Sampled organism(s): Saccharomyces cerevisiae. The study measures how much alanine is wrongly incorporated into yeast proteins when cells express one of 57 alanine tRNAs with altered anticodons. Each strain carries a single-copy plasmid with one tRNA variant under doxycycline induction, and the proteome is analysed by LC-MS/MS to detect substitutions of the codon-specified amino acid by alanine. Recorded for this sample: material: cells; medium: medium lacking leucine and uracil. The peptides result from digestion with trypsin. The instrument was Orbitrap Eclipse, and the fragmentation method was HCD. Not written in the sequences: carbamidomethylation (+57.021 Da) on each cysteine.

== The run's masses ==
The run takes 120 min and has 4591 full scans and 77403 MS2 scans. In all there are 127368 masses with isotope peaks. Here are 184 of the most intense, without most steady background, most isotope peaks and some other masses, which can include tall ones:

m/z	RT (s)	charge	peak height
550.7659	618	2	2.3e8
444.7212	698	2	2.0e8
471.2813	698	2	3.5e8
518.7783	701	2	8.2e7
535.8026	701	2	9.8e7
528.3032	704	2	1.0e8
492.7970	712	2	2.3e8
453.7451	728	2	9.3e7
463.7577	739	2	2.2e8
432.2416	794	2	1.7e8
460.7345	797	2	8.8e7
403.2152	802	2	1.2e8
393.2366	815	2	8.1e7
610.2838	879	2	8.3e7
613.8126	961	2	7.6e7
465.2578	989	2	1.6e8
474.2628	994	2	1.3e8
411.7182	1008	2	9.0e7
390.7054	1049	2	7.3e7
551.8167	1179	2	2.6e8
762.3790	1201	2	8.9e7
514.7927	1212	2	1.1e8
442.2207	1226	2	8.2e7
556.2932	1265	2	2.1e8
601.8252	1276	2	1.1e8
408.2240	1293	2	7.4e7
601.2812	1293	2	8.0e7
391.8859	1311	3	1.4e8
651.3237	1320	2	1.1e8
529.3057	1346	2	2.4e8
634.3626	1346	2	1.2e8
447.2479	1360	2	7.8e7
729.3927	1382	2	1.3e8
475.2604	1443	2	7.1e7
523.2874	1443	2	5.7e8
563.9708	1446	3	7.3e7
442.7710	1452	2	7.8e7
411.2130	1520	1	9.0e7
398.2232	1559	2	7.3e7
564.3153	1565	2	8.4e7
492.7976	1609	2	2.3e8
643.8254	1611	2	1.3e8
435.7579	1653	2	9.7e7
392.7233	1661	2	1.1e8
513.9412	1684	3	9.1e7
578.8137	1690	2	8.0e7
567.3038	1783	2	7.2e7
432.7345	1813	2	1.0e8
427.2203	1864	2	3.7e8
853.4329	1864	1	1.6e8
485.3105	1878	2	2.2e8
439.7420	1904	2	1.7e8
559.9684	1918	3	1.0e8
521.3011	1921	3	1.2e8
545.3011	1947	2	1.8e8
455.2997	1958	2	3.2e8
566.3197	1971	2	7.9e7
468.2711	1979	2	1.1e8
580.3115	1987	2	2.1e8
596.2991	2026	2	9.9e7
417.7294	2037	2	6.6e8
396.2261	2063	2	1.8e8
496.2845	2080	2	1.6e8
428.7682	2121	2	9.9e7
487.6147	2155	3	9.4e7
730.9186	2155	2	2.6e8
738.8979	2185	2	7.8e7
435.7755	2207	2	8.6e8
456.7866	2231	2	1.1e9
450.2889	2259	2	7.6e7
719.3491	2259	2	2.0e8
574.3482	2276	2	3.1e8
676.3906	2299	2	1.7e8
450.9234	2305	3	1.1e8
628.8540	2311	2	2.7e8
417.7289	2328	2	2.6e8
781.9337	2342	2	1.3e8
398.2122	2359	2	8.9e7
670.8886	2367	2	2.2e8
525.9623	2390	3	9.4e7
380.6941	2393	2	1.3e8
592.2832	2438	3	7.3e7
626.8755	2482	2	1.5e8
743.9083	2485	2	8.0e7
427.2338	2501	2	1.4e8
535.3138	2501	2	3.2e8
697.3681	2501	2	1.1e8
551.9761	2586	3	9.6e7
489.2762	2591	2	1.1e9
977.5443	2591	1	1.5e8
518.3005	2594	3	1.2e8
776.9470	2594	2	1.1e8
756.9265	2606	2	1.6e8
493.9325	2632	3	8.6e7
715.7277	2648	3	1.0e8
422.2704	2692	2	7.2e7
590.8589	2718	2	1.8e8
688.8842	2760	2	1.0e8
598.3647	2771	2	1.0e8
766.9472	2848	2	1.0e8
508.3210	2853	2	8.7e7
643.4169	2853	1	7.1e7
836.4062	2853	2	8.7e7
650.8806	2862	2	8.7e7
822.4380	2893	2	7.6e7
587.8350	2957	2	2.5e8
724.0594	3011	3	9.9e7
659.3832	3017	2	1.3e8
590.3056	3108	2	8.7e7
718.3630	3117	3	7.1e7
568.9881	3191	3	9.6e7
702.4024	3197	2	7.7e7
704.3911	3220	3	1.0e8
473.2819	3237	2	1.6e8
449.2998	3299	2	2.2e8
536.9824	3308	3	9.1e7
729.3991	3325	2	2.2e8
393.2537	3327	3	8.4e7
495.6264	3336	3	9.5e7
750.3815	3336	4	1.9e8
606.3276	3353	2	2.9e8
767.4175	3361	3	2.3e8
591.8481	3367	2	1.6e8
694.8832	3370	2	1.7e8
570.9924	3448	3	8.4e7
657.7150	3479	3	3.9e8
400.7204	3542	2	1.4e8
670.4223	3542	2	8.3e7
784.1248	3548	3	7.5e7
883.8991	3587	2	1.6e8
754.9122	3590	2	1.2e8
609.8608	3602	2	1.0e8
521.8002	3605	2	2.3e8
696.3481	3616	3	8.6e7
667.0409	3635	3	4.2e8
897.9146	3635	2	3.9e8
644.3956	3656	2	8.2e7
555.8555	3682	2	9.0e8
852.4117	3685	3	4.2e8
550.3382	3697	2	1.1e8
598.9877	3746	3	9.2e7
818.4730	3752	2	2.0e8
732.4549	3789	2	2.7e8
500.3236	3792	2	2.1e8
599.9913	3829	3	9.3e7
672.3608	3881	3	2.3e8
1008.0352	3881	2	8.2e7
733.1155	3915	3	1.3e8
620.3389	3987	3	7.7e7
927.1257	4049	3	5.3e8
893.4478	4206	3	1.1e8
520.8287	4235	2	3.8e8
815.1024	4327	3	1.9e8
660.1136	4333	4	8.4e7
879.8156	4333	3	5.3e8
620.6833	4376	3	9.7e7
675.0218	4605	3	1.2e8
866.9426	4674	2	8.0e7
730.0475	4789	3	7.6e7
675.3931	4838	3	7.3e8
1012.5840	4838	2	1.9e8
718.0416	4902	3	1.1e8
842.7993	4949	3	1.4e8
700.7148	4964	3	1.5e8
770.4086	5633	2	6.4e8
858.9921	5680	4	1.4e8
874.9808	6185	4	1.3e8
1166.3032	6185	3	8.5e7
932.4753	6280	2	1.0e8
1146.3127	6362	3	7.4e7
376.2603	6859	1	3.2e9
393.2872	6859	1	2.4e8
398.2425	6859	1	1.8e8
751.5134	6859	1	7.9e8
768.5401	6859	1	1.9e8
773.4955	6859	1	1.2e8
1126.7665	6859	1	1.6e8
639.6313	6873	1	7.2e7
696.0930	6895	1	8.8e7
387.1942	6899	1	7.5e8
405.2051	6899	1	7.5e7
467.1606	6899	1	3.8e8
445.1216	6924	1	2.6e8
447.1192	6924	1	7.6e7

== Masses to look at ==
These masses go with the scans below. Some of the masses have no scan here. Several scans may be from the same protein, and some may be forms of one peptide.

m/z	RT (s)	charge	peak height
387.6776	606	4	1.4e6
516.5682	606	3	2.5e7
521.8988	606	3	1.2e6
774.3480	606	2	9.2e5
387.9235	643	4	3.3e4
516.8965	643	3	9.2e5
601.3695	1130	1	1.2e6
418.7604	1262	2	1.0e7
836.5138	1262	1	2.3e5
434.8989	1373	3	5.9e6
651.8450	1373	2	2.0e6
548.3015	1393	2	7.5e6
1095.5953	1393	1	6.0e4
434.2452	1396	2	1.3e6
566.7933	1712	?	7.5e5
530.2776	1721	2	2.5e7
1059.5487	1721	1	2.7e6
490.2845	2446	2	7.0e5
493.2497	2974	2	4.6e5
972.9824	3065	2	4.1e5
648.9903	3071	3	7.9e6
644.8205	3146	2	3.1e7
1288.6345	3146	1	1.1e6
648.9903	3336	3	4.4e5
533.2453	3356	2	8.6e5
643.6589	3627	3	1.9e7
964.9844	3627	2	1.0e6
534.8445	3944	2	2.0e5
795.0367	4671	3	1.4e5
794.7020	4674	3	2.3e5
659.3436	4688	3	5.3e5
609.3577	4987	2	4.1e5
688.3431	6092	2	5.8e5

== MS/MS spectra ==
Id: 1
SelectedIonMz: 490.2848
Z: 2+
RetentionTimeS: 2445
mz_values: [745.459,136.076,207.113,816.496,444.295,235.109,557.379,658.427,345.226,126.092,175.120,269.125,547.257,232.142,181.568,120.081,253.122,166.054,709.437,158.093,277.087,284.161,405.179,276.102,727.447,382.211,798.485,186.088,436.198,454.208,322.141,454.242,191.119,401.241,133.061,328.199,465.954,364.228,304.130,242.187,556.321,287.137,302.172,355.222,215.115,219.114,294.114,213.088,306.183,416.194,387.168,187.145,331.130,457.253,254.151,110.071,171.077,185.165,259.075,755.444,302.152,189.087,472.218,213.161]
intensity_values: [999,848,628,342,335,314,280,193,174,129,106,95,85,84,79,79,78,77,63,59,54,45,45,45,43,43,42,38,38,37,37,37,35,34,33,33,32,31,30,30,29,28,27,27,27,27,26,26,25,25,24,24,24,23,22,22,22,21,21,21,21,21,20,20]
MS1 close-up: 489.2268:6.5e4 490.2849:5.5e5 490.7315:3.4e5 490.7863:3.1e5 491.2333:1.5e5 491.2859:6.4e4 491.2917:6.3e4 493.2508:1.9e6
Shortlist: {"YASTLVLGR": "99%"}
From: mRNA transport regulator MTR10 (MTR10, Q99189)
Interpreted peaks: 175.120 -> y1 +R; 232.142 -> y2 +G; 345.226 -> y3 +L; 444.295 -> y4 +V; 557.379 -> y5 +L; 658.427 -> y6 +T; 745.459 -> y7 +S; 816.496 -> y8 +A; 235.109 -> b2 +YA; 322.141 -> b3 +S; 158.093 -> y1-NH3; 215.115 -> y2-NH3; 328.199 -> y3-NH3; 727.447 -> y7-H2O; 364.228 -> y7-H2O^2+; 798.485 -> y8-H2O; 304.130 -> b3-H2O; 405.179 -> b4-H2O; 207.113 -> a2; 171.077 -> internal ST-H2O; 185.165 -> internal LV-CO; 189.087 -> internal ST; 213.161 -> internal LV; 284.161 -> internal STL-H2O; 302.172 -> internal STL; 401.241 -> internal STLV; 136.076 -> imm Y

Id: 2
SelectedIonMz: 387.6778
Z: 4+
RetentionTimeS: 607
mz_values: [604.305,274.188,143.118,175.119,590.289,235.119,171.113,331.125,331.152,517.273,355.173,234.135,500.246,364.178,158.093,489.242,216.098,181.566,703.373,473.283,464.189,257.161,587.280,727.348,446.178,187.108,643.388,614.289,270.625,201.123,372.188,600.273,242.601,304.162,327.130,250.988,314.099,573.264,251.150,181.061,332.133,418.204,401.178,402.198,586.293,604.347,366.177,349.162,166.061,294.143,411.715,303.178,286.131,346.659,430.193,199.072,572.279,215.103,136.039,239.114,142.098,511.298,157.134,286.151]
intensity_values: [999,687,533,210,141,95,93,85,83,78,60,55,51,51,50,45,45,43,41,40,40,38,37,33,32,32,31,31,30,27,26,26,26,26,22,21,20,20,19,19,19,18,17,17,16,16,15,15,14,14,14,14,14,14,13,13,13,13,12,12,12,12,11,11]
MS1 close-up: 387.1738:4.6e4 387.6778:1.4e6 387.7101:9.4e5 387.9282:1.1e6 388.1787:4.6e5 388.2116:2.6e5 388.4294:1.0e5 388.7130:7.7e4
Shortlist: {"HPNDEDIHTANER": "99%"}
From: Argininosuccinate lyase (ARG4, P04076)
Interpreted peaks: 175.119 -> y1 +R; 304.162 -> y2 +E; 418.204 -> y3 +N; 489.242 -> y4 +A; 590.289 -> y5 +T; 727.348 -> y6 +H; 364.178 -> y6^2+; 600.273 -> y10^2+; 235.119 -> b2 +HP; 349.162 -> b3 +N; 464.189 -> b4 +D; 158.093 -> y1-NH3; 286.151 -> y2-H2O; 401.178 -> y3-NH3; 572.279 -> y5-H2O; 573.264 -> y5-NH3; 355.173 -> y6-H2O^2+; 411.715 -> y7-H2O^2+; 331.152 -> b3-H2O; 332.133 -> b3-NH3; 446.178 -> b4-H2O; 327.130 -> internal PND; 366.177 -> internal DIH

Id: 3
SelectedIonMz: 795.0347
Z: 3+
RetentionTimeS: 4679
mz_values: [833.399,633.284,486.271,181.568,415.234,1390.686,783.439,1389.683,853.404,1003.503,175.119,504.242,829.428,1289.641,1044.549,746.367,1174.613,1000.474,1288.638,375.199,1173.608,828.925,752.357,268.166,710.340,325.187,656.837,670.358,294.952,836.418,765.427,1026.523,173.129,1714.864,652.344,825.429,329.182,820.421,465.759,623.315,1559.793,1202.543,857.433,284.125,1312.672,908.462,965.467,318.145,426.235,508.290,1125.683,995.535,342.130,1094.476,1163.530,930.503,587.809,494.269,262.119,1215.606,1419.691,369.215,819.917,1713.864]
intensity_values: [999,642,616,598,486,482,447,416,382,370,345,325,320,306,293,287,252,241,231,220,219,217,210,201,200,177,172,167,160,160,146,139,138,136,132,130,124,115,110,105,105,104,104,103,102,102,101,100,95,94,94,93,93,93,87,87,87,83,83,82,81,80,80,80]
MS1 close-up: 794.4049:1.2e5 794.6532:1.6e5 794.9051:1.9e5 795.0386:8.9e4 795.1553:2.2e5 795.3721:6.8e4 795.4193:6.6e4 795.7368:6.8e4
Shortlist: {"WSHWLSSYATYFTEDYK(+42.01)R with an M+1 precursor": "90%"}
From: Argininosuccinate lyase (ARG4, P04076)
Interpreted peaks: 175.119 -> y1 +R; 508.290 -> y3 +YK(+42.01); 623.315 -> y4 +D; 752.357 -> y5 +E; 853.404 -> y6 +T; 1000.474 -> y7 +F; 1163.530 -> y8 +Y; 710.340 -> b5

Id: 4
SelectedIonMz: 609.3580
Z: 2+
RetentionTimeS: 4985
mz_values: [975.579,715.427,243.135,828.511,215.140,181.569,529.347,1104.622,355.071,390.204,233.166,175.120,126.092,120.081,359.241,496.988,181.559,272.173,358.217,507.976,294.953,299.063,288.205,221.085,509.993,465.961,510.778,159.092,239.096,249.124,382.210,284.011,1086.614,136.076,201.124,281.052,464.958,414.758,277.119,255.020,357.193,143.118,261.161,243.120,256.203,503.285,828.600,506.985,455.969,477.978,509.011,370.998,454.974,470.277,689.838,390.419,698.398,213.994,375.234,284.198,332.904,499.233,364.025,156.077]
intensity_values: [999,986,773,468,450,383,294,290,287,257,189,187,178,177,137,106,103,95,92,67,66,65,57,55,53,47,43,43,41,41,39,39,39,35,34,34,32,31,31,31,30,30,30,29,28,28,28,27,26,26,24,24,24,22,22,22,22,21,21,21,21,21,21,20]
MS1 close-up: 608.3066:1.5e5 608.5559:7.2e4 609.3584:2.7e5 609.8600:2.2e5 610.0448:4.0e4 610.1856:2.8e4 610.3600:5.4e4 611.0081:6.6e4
Shortlist: {"IEFIWK(+42.01)ALR": "99%"}
From: mRNA transport regulator MTR10 (MTR10, Q99189)
Interpreted peaks: 175.120 -> y1 +R; 288.205 -> y2 +L; 359.241 -> y3 +A; 529.347 -> y4 +K(+42.01); 715.427 -> y5 +W; 358.217 -> y5^2+; 828.511 -> y6 +I; 414.758 -> y6^2+; 975.579 -> y7 +F; 1104.622 -> y8 +E; 243.135 -> b2 +IE; 390.204 -> b3 +F; 503.285 -> b4 +I; 698.398 -> y5-NH3; 1086.614 -> y8-H2O; 215.140 -> a2; 233.166 -> internal FI-CO; 249.124 -> internal EF-CO; 261.161 -> internal FI; 277.119 -> internal EF; 357.193 -> internal WK(+42.01); 470.277 -> internal IWK(+42.01); 120.081 -> imm F; 126.092 -> imm K(ac)-NH3; 143.118 -> imm K(ac); 159.092 -> imm W

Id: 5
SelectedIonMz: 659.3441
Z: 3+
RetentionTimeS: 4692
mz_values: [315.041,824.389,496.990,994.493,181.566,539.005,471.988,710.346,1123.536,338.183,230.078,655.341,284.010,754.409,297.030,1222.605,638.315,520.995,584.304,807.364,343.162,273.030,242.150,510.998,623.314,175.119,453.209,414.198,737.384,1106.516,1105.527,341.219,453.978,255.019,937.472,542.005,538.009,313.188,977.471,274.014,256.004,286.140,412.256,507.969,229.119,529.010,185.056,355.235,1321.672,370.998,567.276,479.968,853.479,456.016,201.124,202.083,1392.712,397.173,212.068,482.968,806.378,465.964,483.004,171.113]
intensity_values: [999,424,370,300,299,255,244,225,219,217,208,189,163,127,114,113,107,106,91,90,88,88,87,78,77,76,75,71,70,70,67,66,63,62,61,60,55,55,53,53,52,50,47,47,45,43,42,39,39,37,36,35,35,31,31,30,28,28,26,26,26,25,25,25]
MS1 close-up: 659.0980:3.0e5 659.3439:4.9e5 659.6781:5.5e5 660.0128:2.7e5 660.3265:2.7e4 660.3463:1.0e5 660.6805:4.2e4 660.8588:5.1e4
Shortlist: {"DNLAK(+42.01)AVVEGLNSK(+42.01)DYR": "90%"}
From: mRNA transport regulator MTR10 (MTR10, Q99189)
Interpreted peaks: 175.119 -> y1 +R; 338.183 -> y2 +Y; 453.209 -> y3 +D; 623.314 -> y4 +K(+42.01); 710.346 -> y5 +S; 824.389 -> y6 +N; 937.472 -> y7 +L; 994.493 -> y8 +G; 1123.536 -> y9 +E; 1222.605 -> y10 +V; 1321.672 -> y11 +V; 1392.712 -> y12 +A; 230.078 -> b2 +DN; 343.162 -> b3 +L; 414.198 -> b4 +A; 584.304 -> b5 +K(+42.01); 655.341 -> b6 +A; 754.409 -> b7 +V; 853.479 -> b8 +V; 806.378 -> y6-H2O; 807.364 -> y6-NH3; 977.471 -> y8-NH3; 1105.527 -> y9-H2O; 1106.516 -> y9-NH3; 212.068 -> b2-H2O; 397.173 -> b4-NH3; 567.276 -> b5-NH3; 638.315 -> b6-NH3; 737.384 -> b7-NH3; 202.083 -> a2; 171.113 -> internal AV; 201.124 -> internal VE-CO; 229.119 -> internal VE; 242.150 -> internal AK(+42.01); 286.140 -> internal K(+42.01)D; 313.188 -> internal AK(+42.01)A; 341.219 -> internal K(+42.01)AV; 355.235 -> internal LAK(+42.01); 412.256 -> internal AK(+42.01)AV

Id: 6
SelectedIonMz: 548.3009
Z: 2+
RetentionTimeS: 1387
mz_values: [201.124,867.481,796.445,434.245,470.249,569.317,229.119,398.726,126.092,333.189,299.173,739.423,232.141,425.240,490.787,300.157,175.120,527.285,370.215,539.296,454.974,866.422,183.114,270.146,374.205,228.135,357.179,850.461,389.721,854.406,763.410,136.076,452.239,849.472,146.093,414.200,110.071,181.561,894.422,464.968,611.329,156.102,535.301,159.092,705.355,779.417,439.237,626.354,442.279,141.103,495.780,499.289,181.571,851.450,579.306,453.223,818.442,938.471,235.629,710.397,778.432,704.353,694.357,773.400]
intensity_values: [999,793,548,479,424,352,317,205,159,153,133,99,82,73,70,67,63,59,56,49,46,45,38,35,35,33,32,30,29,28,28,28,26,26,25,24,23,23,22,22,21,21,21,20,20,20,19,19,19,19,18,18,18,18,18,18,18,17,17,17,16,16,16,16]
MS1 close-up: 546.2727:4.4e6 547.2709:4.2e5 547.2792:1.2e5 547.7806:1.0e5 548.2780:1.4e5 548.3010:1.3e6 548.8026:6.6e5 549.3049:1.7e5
Shortlist: {"DIAGK(+42.01)VHTGR": "99%"}
From: Argininosuccinate lyase (ARG4, P04076)
Interpreted peaks: 175.120 -> y1 +R; 232.141 -> y2 +G; 333.189 -> y3 +T; 470.249 -> y4 +H; 569.317 -> y5 +V; 739.423 -> y6 +K(+42.01); 370.215 -> y6^2+; 796.445 -> y7 +G; 398.726 -> y7^2+; 867.481 -> y8 +A; 434.245 -> y8^2+; 490.787 -> y9^2+ +I; 229.119 -> b2 +DI; 300.157 -> b3 +A; 357.179 -> b4 +G; 527.285 -> b5 +K(+42.01); 626.354 -> b6 +V; 763.410 -> b7 +H; 452.239 -> y4-H2O; 453.223 -> y4-NH3; 778.432 -> y7-H2O; 779.417 -> y7-NH3; 389.721 -> y7-H2O^2+; 849.472 -> y8-H2O; 850.461 -> y8-NH3; 425.240 -> y8-H2O^2+; 201.124 -> a2; 499.289 -> a5; 539.296 -> precursor-H2O^2+; 228.135 -> internal GK(+42.01); 299.173 -> internal AGK(+42.01); 110.071 -> imm H; 126.092 -> imm K(ac)-NH3

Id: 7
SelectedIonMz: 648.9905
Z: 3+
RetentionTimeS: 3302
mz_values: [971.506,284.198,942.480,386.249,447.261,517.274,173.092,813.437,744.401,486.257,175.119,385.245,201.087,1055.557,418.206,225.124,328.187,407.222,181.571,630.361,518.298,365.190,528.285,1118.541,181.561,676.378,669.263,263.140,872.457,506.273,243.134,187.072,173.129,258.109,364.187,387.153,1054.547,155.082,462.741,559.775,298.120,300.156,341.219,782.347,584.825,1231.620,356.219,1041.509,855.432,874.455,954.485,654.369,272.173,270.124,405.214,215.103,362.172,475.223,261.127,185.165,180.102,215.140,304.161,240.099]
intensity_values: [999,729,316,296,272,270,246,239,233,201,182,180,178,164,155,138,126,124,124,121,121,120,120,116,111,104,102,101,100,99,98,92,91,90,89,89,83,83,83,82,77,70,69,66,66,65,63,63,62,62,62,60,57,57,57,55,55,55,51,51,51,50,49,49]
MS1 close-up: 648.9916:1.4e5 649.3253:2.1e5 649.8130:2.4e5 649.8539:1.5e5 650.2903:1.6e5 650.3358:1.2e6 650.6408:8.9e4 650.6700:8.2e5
Shortlist: {"AEGEIDVLM(+15.99)PGYTHLQR": "99%"}
From: Argininosuccinate lyase (ARG4, P04076)
Interpreted peaks: 175.119 -> y1 +R; 654.369 -> y5; 874.455 -> y7 +GY; 971.506 -> y8 +P; 486.257 -> y8^2+; 1118.541 -> y9 +M(+15.99); 559.775 -> y9^2+; 1231.620 -> y10 +L; 201.087 -> b2 +AE; 258.109 -> b3 +G; 387.153 -> b4 +E; 954.485 -> y8-NH3; 1054.547 -> y9-CH4SO; 240.099 -> b3-H2O; 173.092 -> a2; 300.156 -> internal GEI; 328.187 -> internal IDV; 475.223 -> internal DVLM(+15.99)

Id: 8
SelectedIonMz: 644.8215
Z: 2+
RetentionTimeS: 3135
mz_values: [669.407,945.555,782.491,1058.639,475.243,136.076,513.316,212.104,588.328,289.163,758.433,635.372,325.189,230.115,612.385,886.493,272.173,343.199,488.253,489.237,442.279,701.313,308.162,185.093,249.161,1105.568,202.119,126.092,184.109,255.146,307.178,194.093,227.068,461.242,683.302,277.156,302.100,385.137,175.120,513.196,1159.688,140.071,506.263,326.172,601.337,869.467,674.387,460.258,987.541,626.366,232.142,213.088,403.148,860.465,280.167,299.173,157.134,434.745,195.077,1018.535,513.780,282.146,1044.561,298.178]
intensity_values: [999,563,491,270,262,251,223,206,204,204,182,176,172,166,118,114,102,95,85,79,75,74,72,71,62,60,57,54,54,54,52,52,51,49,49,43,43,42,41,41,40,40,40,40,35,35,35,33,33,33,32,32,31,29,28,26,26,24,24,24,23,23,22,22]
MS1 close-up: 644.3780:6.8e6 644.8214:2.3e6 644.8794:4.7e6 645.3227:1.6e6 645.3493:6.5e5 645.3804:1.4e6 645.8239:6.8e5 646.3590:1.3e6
Shortlist: {"(+42.01)-SDGTQK(+42.01)LWGGR": "99%"}
From: Argininosuccinate lyase (ARG4, P04076)
Interpreted peaks: 175.120 -> y1 +R; 232.142 -> y2 +G; 289.163 -> y3 +G; 475.243 -> y4 +W; 588.328 -> y5 +L; 758.433 -> y6 +K(+42.01); 886.493 -> y7 +Q; 987.541 -> y8 +T; 1044.561 -> y9 +G; 302.100 -> b3 +(+42.01)-SDG; 403.148 -> b4 +T; 701.313 -> b6 +QK(+42.01); 869.467 -> y7-NH3; 513.780 -> y9-H2O^2+; 227.068 -> b2-H2O; 385.137 -> b4-H2O; 513.196 -> b5-H2O; 683.302 -> b6-H2O; 126.092 -> imm K(ac)-NH3

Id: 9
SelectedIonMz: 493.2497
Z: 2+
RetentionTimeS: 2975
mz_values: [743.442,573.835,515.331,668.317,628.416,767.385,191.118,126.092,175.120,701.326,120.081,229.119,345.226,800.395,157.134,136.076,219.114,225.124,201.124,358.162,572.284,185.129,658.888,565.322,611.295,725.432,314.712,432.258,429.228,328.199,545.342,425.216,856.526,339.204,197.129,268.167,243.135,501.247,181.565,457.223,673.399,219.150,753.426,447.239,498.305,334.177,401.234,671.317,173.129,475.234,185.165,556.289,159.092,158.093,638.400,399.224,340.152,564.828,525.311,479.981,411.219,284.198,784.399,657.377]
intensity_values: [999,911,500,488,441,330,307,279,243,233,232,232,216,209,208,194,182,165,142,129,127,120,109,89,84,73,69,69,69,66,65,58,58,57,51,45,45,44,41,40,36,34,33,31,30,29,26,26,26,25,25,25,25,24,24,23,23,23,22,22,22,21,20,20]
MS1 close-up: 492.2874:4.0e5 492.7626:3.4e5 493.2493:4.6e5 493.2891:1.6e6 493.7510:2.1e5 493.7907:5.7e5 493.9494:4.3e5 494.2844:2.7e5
Shortlist: {"AFVGWYSR": "99%"}
From: mRNA transport regulator MTR10 (MTR10, Q99189)
Interpreted peaks: 175.120 -> y1 +R; 425.216 -> y3 +YS; 611.295 -> y4 +W; 668.317 -> y5 +G; 767.385 -> y6 +V; 219.114 -> b2 +AF; 158.093 -> y1-NH3; 191.118 -> a2; 120.081 -> imm F; 136.076 -> imm Y; 159.092 -> imm W

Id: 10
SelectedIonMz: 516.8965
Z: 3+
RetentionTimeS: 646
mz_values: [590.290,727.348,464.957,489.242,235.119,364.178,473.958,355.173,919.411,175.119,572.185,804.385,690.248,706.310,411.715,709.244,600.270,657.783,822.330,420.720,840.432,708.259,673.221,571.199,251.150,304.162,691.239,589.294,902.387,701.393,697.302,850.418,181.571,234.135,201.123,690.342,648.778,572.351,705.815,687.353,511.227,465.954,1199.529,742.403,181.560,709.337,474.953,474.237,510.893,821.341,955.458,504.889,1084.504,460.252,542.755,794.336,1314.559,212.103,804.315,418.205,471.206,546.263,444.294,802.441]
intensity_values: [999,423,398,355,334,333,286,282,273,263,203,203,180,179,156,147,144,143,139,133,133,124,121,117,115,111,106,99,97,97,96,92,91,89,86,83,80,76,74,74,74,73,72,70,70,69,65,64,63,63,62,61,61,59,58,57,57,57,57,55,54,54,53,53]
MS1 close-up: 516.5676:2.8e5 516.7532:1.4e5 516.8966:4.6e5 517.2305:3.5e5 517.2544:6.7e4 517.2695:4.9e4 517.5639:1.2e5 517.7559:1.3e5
Compared with scan 2, this peptide measures about 0.99 Da heavier. Shared peaks include that scan's y1, y2, y3, y4, y5, y6, y6^2+ and y10^2+.
Shortlist: {"HPN(+0.98)DEDIHTANER": "99%"}
From: Argininosuccinate lyase (ARG4, P04076)
Interpreted peaks: 175.119 -> y1 +R; 304.162 -> y2 +E; 418.205 -> y3 +N; 489.242 -> y4 +A; 590.290 -> y5 +T; 727.348 -> y6 +H; 364.178 -> y6^2+; 840.432 -> y7 +I; 420.720 -> y7^2+; 955.458 -> y8 +D; 1084.504 -> y9 +E; 542.755 -> y9^2+; 1199.529 -> y10 +D; 600.270 -> y10^2+; 1314.559 -> y11 +N(+0.98); 657.783 -> y11^2+; 706.310 -> y12^2+ +P; 471.206 -> y12^3+; 235.119 -> b2 +HP; 709.244 -> b6; 822.330 -> b7 +I; 709.337 -> y6-H2O; 355.173 -> y6-H2O^2+; 411.715 -> y7-H2O^2+; 648.778 -> y11-H2O^2+; 697.302 -> y12-H2O^2+; 691.239 -> b6-H2O; 804.315 -> b7-H2O; 794.336 -> a7; 510.893 -> precursor-H2O^3+; 251.150 -> internal IH; 572.185 -> internal PN(+0.98)DED; 511.227 -> precursor-H2O^3+ M+1

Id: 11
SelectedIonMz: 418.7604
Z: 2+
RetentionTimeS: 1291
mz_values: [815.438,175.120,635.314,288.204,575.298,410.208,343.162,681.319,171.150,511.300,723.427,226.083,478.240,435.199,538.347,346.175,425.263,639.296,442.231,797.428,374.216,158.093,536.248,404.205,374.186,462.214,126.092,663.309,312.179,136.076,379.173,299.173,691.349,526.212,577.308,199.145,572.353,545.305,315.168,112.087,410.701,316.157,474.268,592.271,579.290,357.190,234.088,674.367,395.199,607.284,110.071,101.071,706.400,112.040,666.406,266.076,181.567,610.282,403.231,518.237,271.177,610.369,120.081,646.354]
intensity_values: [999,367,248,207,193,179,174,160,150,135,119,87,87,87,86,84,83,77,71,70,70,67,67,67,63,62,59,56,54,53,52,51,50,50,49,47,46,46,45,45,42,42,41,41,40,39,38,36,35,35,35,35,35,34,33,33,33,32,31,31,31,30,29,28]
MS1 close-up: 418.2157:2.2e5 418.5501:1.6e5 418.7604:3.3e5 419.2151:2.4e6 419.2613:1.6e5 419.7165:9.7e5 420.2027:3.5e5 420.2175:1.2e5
Shortlist: {"LGQILHR": "99%"}
From: Argininosuccinate lyase (ARG4, P04076)
Interpreted peaks: 175.120 -> y1 +R; 312.179 -> y2 +H; 425.263 -> y3 +L; 538.347 -> y4 +I; 666.406 -> y5 +Q; 723.427 -> y6 +G; 299.173 -> b3 +LGQ; 158.093 -> y1-NH3; 706.400 -> y6-NH3; 271.177 -> a3; 101.071 -> imm Q; 110.071 -> imm H; 112.087 -> imm R-NH3

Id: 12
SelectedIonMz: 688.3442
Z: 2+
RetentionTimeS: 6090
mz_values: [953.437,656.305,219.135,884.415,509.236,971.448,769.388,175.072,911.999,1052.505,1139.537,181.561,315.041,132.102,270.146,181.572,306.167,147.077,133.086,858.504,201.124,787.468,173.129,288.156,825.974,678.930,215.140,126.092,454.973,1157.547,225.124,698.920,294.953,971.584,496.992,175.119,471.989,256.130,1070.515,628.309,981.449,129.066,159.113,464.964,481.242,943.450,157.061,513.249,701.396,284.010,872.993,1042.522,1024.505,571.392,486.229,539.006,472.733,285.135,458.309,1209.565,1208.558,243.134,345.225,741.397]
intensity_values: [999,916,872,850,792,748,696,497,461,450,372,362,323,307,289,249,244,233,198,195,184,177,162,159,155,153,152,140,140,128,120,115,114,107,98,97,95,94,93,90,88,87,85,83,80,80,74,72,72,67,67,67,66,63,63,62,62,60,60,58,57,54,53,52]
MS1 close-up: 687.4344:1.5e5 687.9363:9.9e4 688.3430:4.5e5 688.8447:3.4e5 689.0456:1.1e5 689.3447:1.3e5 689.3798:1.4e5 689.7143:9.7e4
Shortlist: {"(+42.01)-SLEHFIDSVSSL": "85%"}
From: Anthranilate phosphoribosyltransferase (TRP4, P07285)
Interpreted peaks: 132.102 -> y1 +L; 219.135 -> y2 +S; 306.167 -> y3 +S; 243.134 -> b2 +(+42.01)-SL; 509.236 -> b4 +EH; 656.305 -> b5 +F; 769.388 -> b6 +I; 884.415 -> b7 +D; 971.448 -> b8 +S; 486.229 -> b8^2+; 1070.515 -> b9 +V; 1157.547 -> b10 +S; 201.124 -> y2-H2O; 288.156 -> y3-H2O; 225.124 -> b2-H2O; 953.437 -> b8-H2O; 1052.505 -> b9-H2O; 1139.537 -> b10-H2O; 215.140 -> a2; 481.242 -> a4; 628.309 -> a5; 741.397 -> a6; 943.450 -> a8; 1042.522 -> a9; 147.077 -> internal SS-CO; 157.061 -> internal SS-H2O; 175.072 -> internal SS; 285.135 -> internal HF; 513.249 -> internal HFID

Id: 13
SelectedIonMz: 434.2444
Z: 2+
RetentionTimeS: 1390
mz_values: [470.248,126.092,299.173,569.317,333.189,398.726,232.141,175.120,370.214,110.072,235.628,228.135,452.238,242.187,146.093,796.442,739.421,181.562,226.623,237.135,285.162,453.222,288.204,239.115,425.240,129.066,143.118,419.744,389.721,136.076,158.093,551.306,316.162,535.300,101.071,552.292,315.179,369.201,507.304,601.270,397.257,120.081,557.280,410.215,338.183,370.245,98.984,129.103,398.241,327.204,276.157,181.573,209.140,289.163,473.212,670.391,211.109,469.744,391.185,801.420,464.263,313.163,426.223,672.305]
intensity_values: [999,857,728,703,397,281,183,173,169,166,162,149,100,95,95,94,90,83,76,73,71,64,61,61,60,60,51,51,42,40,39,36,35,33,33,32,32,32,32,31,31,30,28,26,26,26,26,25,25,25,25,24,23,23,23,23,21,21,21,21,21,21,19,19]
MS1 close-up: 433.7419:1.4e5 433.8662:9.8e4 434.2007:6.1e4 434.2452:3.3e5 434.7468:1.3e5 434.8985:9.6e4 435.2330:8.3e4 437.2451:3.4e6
Relative to scan 6, the neutral mass is about 228.11 Da lighter. Recurring here: scan 6's y2, y3, y4, y5, y6, y6^2+, y7 and y7^2+. Shifted by that mass: that scan's b4 to 129.066 (b2 here), b5 to 299.173 (b3 here), b6 to 398.241 (b4 here), b7 to 535.300 (b5 here).
Shortlist: {"AGK(+42.01)VHTGR": "99%"}
From: Argininosuccinate lyase (ARG4, P04076)
Interpreted peaks: 175.120 -> y1 +R; 232.141 -> y2 +G; 333.189 -> y3 +T; 470.248 -> y4 +H; 235.628 -> y4^2+; 569.317 -> y5 +V; 285.162 -> y5^2+; 739.421 -> y6 +K(+42.01); 370.214 -> y6^2+; 796.442 -> y7 +G; 398.726 -> y7^2+; 129.066 -> b2 +AG; 299.173 -> b3 +K(+42.01); 398.241 -> b4 +V; 535.300 -> b5 +H; 158.093 -> y1-NH3; 315.179 -> y3-H2O; 316.162 -> y3-NH3; 452.238 -> y4-H2O; 453.222 -> y4-NH3; 226.623 -> y4-H2O^2+; 551.306 -> y5-H2O; 552.292 -> y5-NH3; 276.157 -> y5-H2O^2+; 389.721 -> y7-H2O^2+; 338.183 -> b7-H2O^2+; 101.071 -> a2; 370.245 -> a4; 507.304 -> a5; 425.240 -> precursor-H2O^2+; 209.140 -> internal VH-CO; 228.135 -> internal GK(+42.01); 237.135 -> internal VH; 239.115 -> internal HT; 327.204 -> internal GK(+42.01)V; 464.263 -> internal GK(+42.01)VH; 110.072 -> imm H; 126.092 -> imm K(ac)-NH3; 143.118 -> imm K(ac)

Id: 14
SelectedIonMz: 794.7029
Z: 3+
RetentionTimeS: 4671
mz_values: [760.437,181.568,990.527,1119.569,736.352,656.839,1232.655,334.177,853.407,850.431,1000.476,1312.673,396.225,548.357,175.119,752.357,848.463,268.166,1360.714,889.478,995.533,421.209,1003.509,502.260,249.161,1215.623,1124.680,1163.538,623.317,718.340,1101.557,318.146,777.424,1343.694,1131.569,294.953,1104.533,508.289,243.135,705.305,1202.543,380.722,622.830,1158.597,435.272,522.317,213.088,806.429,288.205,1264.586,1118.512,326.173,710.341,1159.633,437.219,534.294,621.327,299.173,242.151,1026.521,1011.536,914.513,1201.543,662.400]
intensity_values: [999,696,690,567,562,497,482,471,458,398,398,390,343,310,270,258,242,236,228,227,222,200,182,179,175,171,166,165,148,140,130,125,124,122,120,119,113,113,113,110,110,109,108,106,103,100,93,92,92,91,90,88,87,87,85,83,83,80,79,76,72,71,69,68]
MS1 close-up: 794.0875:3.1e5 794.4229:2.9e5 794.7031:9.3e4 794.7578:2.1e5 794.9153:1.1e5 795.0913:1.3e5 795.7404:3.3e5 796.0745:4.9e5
Shortlist: {"WSHWLSSYATYFTEDYK(+42.01)R": "99%"}
From: Argininosuccinate lyase (ARG4, P04076)
Interpreted peaks: 175.119 -> y1 +R; 508.289 -> y3 +YK(+42.01); 623.317 -> y4 +D; 752.357 -> y5 +E; 853.407 -> y6 +T; 1000.476 -> y7 +F; 1163.538 -> y8 +Y; 1264.586 -> y9 +T; 710.341 -> b5; 1118.512 -> b9; 1201.543 -> b10-H2O

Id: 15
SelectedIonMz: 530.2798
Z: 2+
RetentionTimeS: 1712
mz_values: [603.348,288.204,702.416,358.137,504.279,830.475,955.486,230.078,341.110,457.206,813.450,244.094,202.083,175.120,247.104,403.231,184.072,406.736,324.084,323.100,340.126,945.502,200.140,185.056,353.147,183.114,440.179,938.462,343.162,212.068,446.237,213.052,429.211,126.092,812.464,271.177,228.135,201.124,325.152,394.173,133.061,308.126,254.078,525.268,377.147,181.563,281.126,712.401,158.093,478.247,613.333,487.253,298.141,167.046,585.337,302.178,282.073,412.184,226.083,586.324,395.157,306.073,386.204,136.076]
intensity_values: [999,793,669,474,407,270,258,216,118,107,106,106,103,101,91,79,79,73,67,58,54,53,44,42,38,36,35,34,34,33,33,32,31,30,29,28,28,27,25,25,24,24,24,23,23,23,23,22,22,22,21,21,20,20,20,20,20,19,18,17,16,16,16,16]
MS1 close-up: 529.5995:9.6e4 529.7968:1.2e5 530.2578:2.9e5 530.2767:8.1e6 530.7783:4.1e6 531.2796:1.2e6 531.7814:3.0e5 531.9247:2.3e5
Shortlist: {"NDQVVTDLR": "99%"}
From: Argininosuccinate lyase (ARG4, P04076)
Interpreted peaks: 175.120 -> y1 +R; 288.204 -> y2 +L; 403.231 -> y3 +D; 504.279 -> y4 +T; 603.348 -> y5 +V; 302.178 -> y5^2+; 702.416 -> y6 +V; 830.475 -> y7 +Q; 945.502 -> y8 +D; 230.078 -> b2 +ND; 358.137 -> b3 +Q; 457.206 -> b4 +V; 158.093 -> y1-NH3; 271.177 -> y2-NH3; 386.204 -> y3-NH3; 487.253 -> y4-NH3; 585.337 -> y5-H2O; 586.324 -> y5-NH3; 812.464 -> y7-H2O; 813.450 -> y7-NH3; 406.736 -> y7-H2O^2+; 212.068 -> b2-H2O; 213.052 -> b2-NH3; 340.126 -> b3-H2O; 341.110 -> b3-NH3; 440.179 -> b4-NH3; 202.083 -> a2; 429.211 -> a4; 183.114 -> internal VT-H2O; 200.140 -> internal QV-CO; 201.124 -> internal VT; 228.135 -> internal QV; 244.094 -> internal DQ; 343.162 -> internal DQV

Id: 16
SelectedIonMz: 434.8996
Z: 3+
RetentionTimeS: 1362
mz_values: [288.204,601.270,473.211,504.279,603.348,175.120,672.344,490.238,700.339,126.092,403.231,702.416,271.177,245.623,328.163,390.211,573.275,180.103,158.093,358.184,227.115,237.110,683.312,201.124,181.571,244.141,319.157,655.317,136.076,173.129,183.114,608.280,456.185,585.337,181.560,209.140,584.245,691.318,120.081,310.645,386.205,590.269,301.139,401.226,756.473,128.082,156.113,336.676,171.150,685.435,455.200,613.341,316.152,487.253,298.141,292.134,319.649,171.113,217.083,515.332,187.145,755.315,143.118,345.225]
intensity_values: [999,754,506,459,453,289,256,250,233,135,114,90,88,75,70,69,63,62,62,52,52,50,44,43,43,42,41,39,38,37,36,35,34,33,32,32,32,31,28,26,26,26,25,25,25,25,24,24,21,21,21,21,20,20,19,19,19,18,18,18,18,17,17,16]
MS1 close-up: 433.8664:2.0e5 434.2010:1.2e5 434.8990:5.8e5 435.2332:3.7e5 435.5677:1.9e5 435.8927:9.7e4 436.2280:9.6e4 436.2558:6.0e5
Relative to scan 15, the neutral mass is about 243.13 Da heavier. Shared peaks include scan 15's y1, y2, y3, y4, y5 and y6. Shifted by that mass: scan 15's b2 to 473.211 (b4 here), b3 to 601.270 (b5 here), b4 to 700.339 (b6 here).
Shortlist: {"SRNDQVVTDLR": "99%"}
From: Argininosuccinate lyase (ARG4, P04076)
Interpreted peaks: 175.120 -> y1 +R; 288.204 -> y2 +L; 403.231 -> y3 +D; 504.279 -> y4 +T; 603.348 -> y5 +V; 702.416 -> y6 +V; 244.141 -> b2 +SR; 358.184 -> b3 +N; 473.211 -> b4 +D; 237.110 -> b4^2+; 601.270 -> b5 +Q; 301.139 -> b5^2+; 700.339 -> b6 +V; 158.093 -> y1-NH3; 271.177 -> y2-NH3; 386.205 -> y3-NH3; 487.253 -> y4-NH3; 585.337 -> y5-H2O; 227.115 -> b2-NH3; 455.200 -> b4-H2O; 456.185 -> b4-NH3; 584.245 -> b5-NH3; 292.134 -> b5-H2O^2+; 683.312 -> b6-NH3; 573.275 -> a5; 672.344 -> a6; 173.129 -> internal VT-CO; 183.114 -> internal VT-H2O; 201.124 -> internal VT; 217.083 -> internal TD; 298.141 -> internal VTD-H2O; 316.152 -> internal VTD

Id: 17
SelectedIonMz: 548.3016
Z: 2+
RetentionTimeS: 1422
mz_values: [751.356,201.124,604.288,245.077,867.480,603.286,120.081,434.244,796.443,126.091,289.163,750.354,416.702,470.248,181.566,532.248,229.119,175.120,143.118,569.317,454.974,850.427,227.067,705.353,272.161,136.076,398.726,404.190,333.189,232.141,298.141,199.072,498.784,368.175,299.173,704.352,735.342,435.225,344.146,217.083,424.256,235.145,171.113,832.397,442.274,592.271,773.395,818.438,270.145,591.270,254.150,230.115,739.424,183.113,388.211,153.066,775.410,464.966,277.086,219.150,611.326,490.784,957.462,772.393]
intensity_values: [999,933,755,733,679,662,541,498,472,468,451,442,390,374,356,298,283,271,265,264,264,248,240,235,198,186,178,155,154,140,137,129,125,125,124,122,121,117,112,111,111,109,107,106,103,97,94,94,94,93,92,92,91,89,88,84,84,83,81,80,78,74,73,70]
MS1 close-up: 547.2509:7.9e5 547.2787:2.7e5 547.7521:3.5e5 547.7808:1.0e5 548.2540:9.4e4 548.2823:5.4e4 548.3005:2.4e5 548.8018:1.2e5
The same precursor as scan 6. The peaks in common include scan 6's y4, y5, y6, y7, y7^2+, y8, y8^2+ and y9^2+.
Shortlist: {"DIAGK(+42.01)VHTGR": "99%"}
From: Argininosuccinate lyase (ARG4, P04076)
Interpreted peaks: 175.120 -> y1 +R; 232.141 -> y2 +G; 333.189 -> y3 +T; 470.248 -> y4 +H; 569.317 -> y5 +V; 739.424 -> y6 +K(+42.01); 796.443 -> y7 +G; 398.726 -> y7^2+; 867.480 -> y8 +A; 434.244 -> y8^2+; 490.784 -> y9^2+ +I; 229.119 -> b2 +DI; 201.124 -> a2; 272.161 -> a3; 299.173 -> internal AGK(+42.01); 126.091 -> imm K(ac)-NH3; 143.118 -> imm K(ac)
Looks chimeric with: EDVFAQDNR, 2+, precursor 547.25. Ions: 245.077 -> b2; 289.163 -> y2; 344.146 -> b3; 404.190 -> y3; 532.248 -> y4; 603.286 -> y5; 750.354 -> y6

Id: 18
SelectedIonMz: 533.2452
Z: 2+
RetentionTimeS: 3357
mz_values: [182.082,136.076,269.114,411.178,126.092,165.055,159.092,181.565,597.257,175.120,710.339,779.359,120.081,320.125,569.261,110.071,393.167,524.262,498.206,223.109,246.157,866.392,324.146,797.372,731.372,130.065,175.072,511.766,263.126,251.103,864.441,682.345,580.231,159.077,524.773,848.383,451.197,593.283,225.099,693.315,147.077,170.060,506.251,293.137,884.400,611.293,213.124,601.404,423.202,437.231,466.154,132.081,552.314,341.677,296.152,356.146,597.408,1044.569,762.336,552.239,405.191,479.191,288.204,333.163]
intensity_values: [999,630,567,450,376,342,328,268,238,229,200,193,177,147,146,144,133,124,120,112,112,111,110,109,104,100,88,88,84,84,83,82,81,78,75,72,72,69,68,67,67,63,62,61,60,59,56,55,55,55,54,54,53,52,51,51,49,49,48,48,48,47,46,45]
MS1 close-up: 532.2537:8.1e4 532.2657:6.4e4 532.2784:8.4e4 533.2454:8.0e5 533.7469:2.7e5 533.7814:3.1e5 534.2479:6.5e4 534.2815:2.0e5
Shortlist: {"WSHWLSSY": "99%"}
From: Argininosuccinate lyase (ARG4, P04076)
Interpreted peaks: 182.082 -> y1 +Y; 269.114 -> y2 +S; 356.146 -> y3 +S; 411.178 -> b3 +WSH; 597.257 -> b4 +W; 710.339 -> b5 +L; 797.372 -> b6 +S; 884.400 -> b7 +S; 251.103 -> y2-H2O; 393.167 -> b3-H2O; 779.359 -> b6-H2O; 866.392 -> b7-H2O; 569.261 -> a4; 682.345 -> a5; 147.077 -> internal SS-CO; 175.072 -> internal SS; 225.099 -> internal SH; 296.152 -> internal HW-CO; 324.146 -> internal HW; 437.231 -> internal HWL; 524.262 -> internal SHWL; 110.071 -> imm H; 136.076 -> imm Y; 159.092 -> imm W

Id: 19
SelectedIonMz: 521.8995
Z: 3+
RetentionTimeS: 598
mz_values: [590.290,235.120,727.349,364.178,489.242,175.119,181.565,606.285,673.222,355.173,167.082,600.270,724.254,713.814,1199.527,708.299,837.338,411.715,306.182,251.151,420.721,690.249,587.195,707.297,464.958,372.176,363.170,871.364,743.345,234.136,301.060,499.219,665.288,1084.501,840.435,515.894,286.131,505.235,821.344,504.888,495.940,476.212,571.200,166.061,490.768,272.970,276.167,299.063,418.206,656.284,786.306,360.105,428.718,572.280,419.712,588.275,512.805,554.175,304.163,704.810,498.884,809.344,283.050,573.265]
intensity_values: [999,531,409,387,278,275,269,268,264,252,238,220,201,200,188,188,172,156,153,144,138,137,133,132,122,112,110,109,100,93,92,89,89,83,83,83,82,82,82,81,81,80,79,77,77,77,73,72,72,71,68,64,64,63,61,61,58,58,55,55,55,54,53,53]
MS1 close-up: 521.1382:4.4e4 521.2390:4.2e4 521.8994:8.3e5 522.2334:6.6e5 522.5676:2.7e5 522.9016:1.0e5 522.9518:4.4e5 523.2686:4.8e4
Shortlist: no confident match

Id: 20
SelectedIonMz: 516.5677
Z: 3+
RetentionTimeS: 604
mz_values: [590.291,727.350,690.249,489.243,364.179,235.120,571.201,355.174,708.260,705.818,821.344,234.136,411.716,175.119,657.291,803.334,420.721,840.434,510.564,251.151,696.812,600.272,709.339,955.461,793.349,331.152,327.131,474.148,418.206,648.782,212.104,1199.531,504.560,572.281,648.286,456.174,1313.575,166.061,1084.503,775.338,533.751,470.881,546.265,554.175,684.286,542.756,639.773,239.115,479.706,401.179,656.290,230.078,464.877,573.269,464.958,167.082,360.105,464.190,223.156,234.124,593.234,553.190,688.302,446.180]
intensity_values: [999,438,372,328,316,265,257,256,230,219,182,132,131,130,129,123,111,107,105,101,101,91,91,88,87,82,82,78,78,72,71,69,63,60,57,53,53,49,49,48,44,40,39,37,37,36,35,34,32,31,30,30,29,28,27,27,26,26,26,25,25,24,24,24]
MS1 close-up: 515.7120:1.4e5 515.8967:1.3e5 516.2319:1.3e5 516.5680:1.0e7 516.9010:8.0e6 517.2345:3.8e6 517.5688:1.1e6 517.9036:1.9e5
Same neutral mass as scan 2, at another charge and at about the same time. Shared peaks include scan 2's b4, y1, y3, y4, y5, y6, y6^2+ and y10^2+.
Shortlist: {"HPNDEDIHTANER": "99%"}
From: Argininosuccinate lyase (ARG4, P04076)
Interpreted peaks: 175.119 -> y1 +R; 418.206 -> y3 +NE; 489.243 -> y4 +A; 590.291 -> y5 +T; 727.350 -> y6 +H; 364.179 -> y6^2+; 840.434 -> y7 +I; 420.721 -> y7^2+; 955.461 -> y8 +D; 1084.503 -> y9 +E; 542.756 -> y9^2+; 1199.531 -> y10 +D; 600.272 -> y10^2+; 1313.575 -> y11 +N; 657.291 -> y11^2+; 705.818 -> y12^2+ +P; 470.881 -> y12^3+; 235.120 -> b2 +HP; 464.190 -> b4 +ND; 593.234 -> b5 +E; 708.260 -> b6 +D; 821.344 -> b7 +I; 479.706 -> b8^2+ +H; 401.179 -> y3-NH3; 572.281 -> y5-H2O; 573.269 -> y5-NH3; 709.339 -> y6-H2O; 355.174 -> y6-H2O^2+; 411.716 -> y7-H2O^2+; 533.751 -> y9-H2O^2+; 648.286 -> y11-H2O^2+; 648.782 -> y11-NH3^2+; 696.812 -> y12-H2O^2+; 331.152 -> b3-H2O; 446.180 -> b4-H2O; 690.249 -> b6-H2O; 803.334 -> b7-H2O; 793.349 -> a7; 510.564 -> precursor-H2O^3+; 212.104 -> internal PN; 223.156 -> internal IH-CO; 230.078 -> internal ND; 239.115 -> internal HT; 251.151 -> internal IH; 327.131 -> internal PND; 360.105 -> internal DED; 456.174 -> internal PNDE; 474.148 -> internal NDED; 571.201 -> internal PNDED; 684.286 -> internal PNDEDI

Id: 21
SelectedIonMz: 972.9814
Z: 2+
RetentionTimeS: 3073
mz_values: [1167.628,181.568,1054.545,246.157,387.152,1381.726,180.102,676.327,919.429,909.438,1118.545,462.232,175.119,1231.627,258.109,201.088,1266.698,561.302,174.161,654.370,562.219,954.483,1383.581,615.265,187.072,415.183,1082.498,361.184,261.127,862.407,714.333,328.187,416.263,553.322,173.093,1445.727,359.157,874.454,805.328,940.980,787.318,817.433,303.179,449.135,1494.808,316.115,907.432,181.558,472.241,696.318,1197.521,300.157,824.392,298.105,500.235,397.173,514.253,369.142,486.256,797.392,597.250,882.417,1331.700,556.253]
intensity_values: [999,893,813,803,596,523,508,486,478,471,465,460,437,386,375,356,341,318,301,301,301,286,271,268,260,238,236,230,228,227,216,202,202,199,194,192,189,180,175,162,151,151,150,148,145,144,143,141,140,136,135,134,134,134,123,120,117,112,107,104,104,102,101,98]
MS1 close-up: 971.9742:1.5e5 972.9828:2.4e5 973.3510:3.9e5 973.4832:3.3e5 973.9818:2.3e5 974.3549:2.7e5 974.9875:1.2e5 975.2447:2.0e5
Same neutral mass as scan 7, in a different charge state, but 4 min earlier. Recurring here: that scan's b3, b4, y1, y5, y7, y8^2+, y9 and y10.
Shortlist: {"AEGEIDVLM(+15.99)PGYTHLQR": "99%"}
From: Argininosuccinate lyase (ARG4, P04076)
Interpreted peaks: 175.119 -> y1 +R; 303.179 -> y2 +Q; 416.263 -> y3 +L; 553.322 -> y4 +H; 654.370 -> y5 +T; 817.433 -> y6 +Y; 874.454 -> y7 +G; 486.256 -> y8^2+ +P; 1118.545 -> y9 +M(+15.99); 1231.627 -> y10 +L; 1445.727 -> y12 +DV; 201.088 -> b2 +AE; 258.109 -> b3 +G; 387.152 -> b4 +E; 500.235 -> b5 +I; 615.265 -> b6 +D; 714.333 -> b7 +V; 954.483 -> y8-NH3; 1054.545 -> y9-CH4SO; 1167.628 -> y10-CH4SO; 1266.698 -> y11-CH4SO; 1381.726 -> y12-CH4SO; 1494.808 -> y13-CH4SO; 369.142 -> b4-H2O; 597.250 -> b6-H2O; 696.318 -> b7-H2O; 173.093 -> a2; 359.157 -> a4; 472.241 -> a5; 940.980 -> precursor-CH4SO^2+; 298.105 -> internal EGE-H2O; 300.157 -> internal GEI; 316.115 -> internal EGE; 328.187 -> internal IDV; 415.183 -> internal GEID; 556.253 -> internal PGYTH

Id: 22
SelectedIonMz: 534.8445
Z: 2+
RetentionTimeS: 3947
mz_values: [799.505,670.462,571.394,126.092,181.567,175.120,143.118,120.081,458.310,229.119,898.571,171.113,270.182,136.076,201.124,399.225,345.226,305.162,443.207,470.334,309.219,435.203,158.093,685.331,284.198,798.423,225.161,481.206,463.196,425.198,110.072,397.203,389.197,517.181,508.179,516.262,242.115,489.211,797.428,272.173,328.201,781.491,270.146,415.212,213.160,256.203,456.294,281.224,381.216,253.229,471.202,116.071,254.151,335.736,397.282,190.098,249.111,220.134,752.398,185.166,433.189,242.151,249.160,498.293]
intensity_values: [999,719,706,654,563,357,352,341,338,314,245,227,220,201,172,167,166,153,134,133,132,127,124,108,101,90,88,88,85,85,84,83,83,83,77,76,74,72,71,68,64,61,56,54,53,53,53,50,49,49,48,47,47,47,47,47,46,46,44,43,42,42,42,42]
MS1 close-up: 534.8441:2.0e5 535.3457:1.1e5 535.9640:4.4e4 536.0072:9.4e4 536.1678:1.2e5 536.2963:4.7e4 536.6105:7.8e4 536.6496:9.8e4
Shortlist: {"GLVEVLIK(+42.01)R": "99%"}
From: Argininosuccinate lyase (ARG4, P04076)
Interpreted peaks: 175.120 -> y1 +R; 345.226 -> y2 +K(+42.01); 458.310 -> y3 +I; 571.394 -> y4 +L; 670.462 -> y5 +V; 335.736 -> y5^2+; 799.505 -> y6 +E; 898.571 -> y7 +V; 171.113 -> b2 +GL; 270.182 -> b3 +V; 399.225 -> b4 +E; 498.293 -> b5 +V; 158.093 -> y1-NH3; 328.201 -> y2-NH3; 781.491 -> y6-H2O; 381.216 -> b4-H2O; 143.118 -> a2; 185.166 -> internal LV-CO; 201.124 -> internal VE-CO; 213.160 -> internal LV; 229.119 -> internal VE; 256.203 -> internal IK(+42.01)-CO; 284.198 -> internal IK(+42.01); 397.282 -> internal LIK(+42.01); 126.092 -> imm K(ac)-NH3

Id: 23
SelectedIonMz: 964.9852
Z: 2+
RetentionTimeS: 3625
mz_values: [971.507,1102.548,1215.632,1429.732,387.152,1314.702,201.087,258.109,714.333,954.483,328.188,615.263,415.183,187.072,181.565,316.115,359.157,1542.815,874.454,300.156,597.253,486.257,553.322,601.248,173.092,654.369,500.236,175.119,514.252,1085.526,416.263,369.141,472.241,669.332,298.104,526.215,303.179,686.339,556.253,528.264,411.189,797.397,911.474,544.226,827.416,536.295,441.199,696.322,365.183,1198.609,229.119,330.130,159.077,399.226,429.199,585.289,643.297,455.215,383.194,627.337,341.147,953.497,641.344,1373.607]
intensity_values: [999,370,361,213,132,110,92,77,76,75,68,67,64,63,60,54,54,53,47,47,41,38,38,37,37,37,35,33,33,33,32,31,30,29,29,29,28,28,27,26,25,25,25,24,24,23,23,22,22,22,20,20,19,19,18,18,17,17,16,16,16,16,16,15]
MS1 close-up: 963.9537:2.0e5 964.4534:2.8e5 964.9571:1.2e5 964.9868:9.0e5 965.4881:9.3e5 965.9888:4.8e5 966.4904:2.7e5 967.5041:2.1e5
Relative to scan 21, the neutral mass is about 15.99 Da lighter. Shared peaks include scan 21's b7, y1, y2, y3, y4, y5, y7 and y8^2+. Moved by the same mass: scan 21's y9 to 1102.548, y10 to 1215.632, y12 to 1429.732.
Shortlist: {"AEGEIDVLMPGYTHLQR": "99%"}
From: Argininosuccinate lyase (ARG4, P04076)
Interpreted peaks: 175.119 -> y1 +R; 303.179 -> y2 +Q; 416.263 -> y3 +L; 553.322 -> y4 +H; 654.369 -> y5 +T; 874.454 -> y7 +GY; 971.507 -> y8 +P; 486.257 -> y8^2+; 1102.548 -> y9 +M; 1215.632 -> y10 +L; 1314.702 -> y11 +V; 1429.732 -> y12 +D; 1542.815 -> y13 +I; 201.087 -> b2 +AE; 258.109 -> b3 +G; 387.152 -> b4 +E; 500.236 -> b5 +I; 615.263 -> b6 +D; 714.333 -> b7 +V; 827.416 -> b8 +L; 536.295 -> y4-NH3; 953.497 -> y8-H2O; 954.483 -> y8-NH3; 1085.526 -> y9-NH3; 1198.609 -> y10-NH3; 369.141 -> b4-H2O; 597.253 -> b6-H2O; 696.322 -> b7-H2O; 173.092 -> a2; 359.157 -> a4; 472.241 -> a5; 686.339 -> a7; 159.077 -> internal EG-CO; 187.072 -> internal EG; 229.119 -> internal ID; 298.104 -> internal EGE-H2O; 300.156 -> internal GEI; 316.115 -> internal EGE; 328.188 -> internal IDV; 415.183 -> internal GEID; 429.199 -> internal EGEI; 556.253 -> internal PGYTH; 669.332 -> internal PGYTHL

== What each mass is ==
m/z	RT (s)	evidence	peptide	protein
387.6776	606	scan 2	HPNDEDIHTANER	ARG4
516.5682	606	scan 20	HPNDEDIHTANER	ARG4
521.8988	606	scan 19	no label	-
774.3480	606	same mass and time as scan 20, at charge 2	HPNDEDIHTANER	ARG4
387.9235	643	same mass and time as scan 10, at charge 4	HPN(+0.98)DEDIHTANER	ARG4
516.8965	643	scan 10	HPN(+0.98)DEDIHTANER	ARG4
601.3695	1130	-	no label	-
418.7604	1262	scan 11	LGQILHR	ARG4
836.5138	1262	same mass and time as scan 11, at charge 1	LGQILHR	ARG4
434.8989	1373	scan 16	SRNDQVVTDLR	ARG4
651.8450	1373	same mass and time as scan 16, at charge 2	SRNDQVVTDLR	ARG4
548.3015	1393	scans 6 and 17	DIAGK(+42.01)VHTGR	ARG4
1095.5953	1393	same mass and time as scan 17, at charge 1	DIAGK(+42.01)VHTGR	ARG4
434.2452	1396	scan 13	AGK(+42.01)VHTGR	ARG4
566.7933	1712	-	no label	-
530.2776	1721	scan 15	NDQVVTDLR	ARG4
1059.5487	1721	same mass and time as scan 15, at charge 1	NDQVVTDLR	ARG4
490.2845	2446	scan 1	YASTLVLGR	MTR10
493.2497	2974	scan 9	AFVGWYSR	MTR10
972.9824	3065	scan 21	AEGEIDVLM(+15.99)PGYTHLQR	ARG4
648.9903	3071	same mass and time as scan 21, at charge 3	AEGEIDVLM(+15.99)PGYTHLQR	ARG4
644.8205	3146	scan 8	(+42.01)-SDGTQK(+42.01)LWGGR	ARG4
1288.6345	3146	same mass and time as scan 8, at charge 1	(+42.01)-SDGTQK(+42.01)LWGGR	ARG4
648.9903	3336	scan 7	AEGEIDVLM(+15.99)PGYTHLQR	ARG4
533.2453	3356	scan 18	WSHWLSSY	ARG4
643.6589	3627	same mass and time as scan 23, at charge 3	AEGEIDVLMPGYTHLQR	ARG4
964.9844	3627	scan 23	AEGEIDVLMPGYTHLQR	ARG4
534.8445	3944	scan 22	GLVEVLIK(+42.01)R	ARG4
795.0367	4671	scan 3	WSHWLSSYATYFTEDYK(+42.01)R with an M+1 precursor	ARG4
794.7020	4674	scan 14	WSHWLSSYATYFTEDYK(+42.01)R	ARG4
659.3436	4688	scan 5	DNLAK(+42.01)AVVEGLNSK(+42.01)DYR	MTR10
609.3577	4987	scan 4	IEFIWK(+42.01)ALR	MTR10
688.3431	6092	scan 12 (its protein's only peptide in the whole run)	(+42.01)-SLEHFIDSVSSL	TRP4 (rests on one peptide)

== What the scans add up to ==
- Scans 1, 4, 5 and 9: 4 peptides of mRNA transport regulator MTR10 (MTR10, Q99189). These scans cover residues 488-496, 657-665, 933-949 and 957-964 of its 972 residues.
- Scans 2, 3, 6, 7, 8, 10, 11, 13, 14, 15, 16, 17, 18, 20, 21, 22 and 23: 11 peptides of Argininosuccinate lyase (ARG4, P04076). These scans cover residues 2-12, 82-94, 103-123, 140-165 and 171-195 of its 463 residues.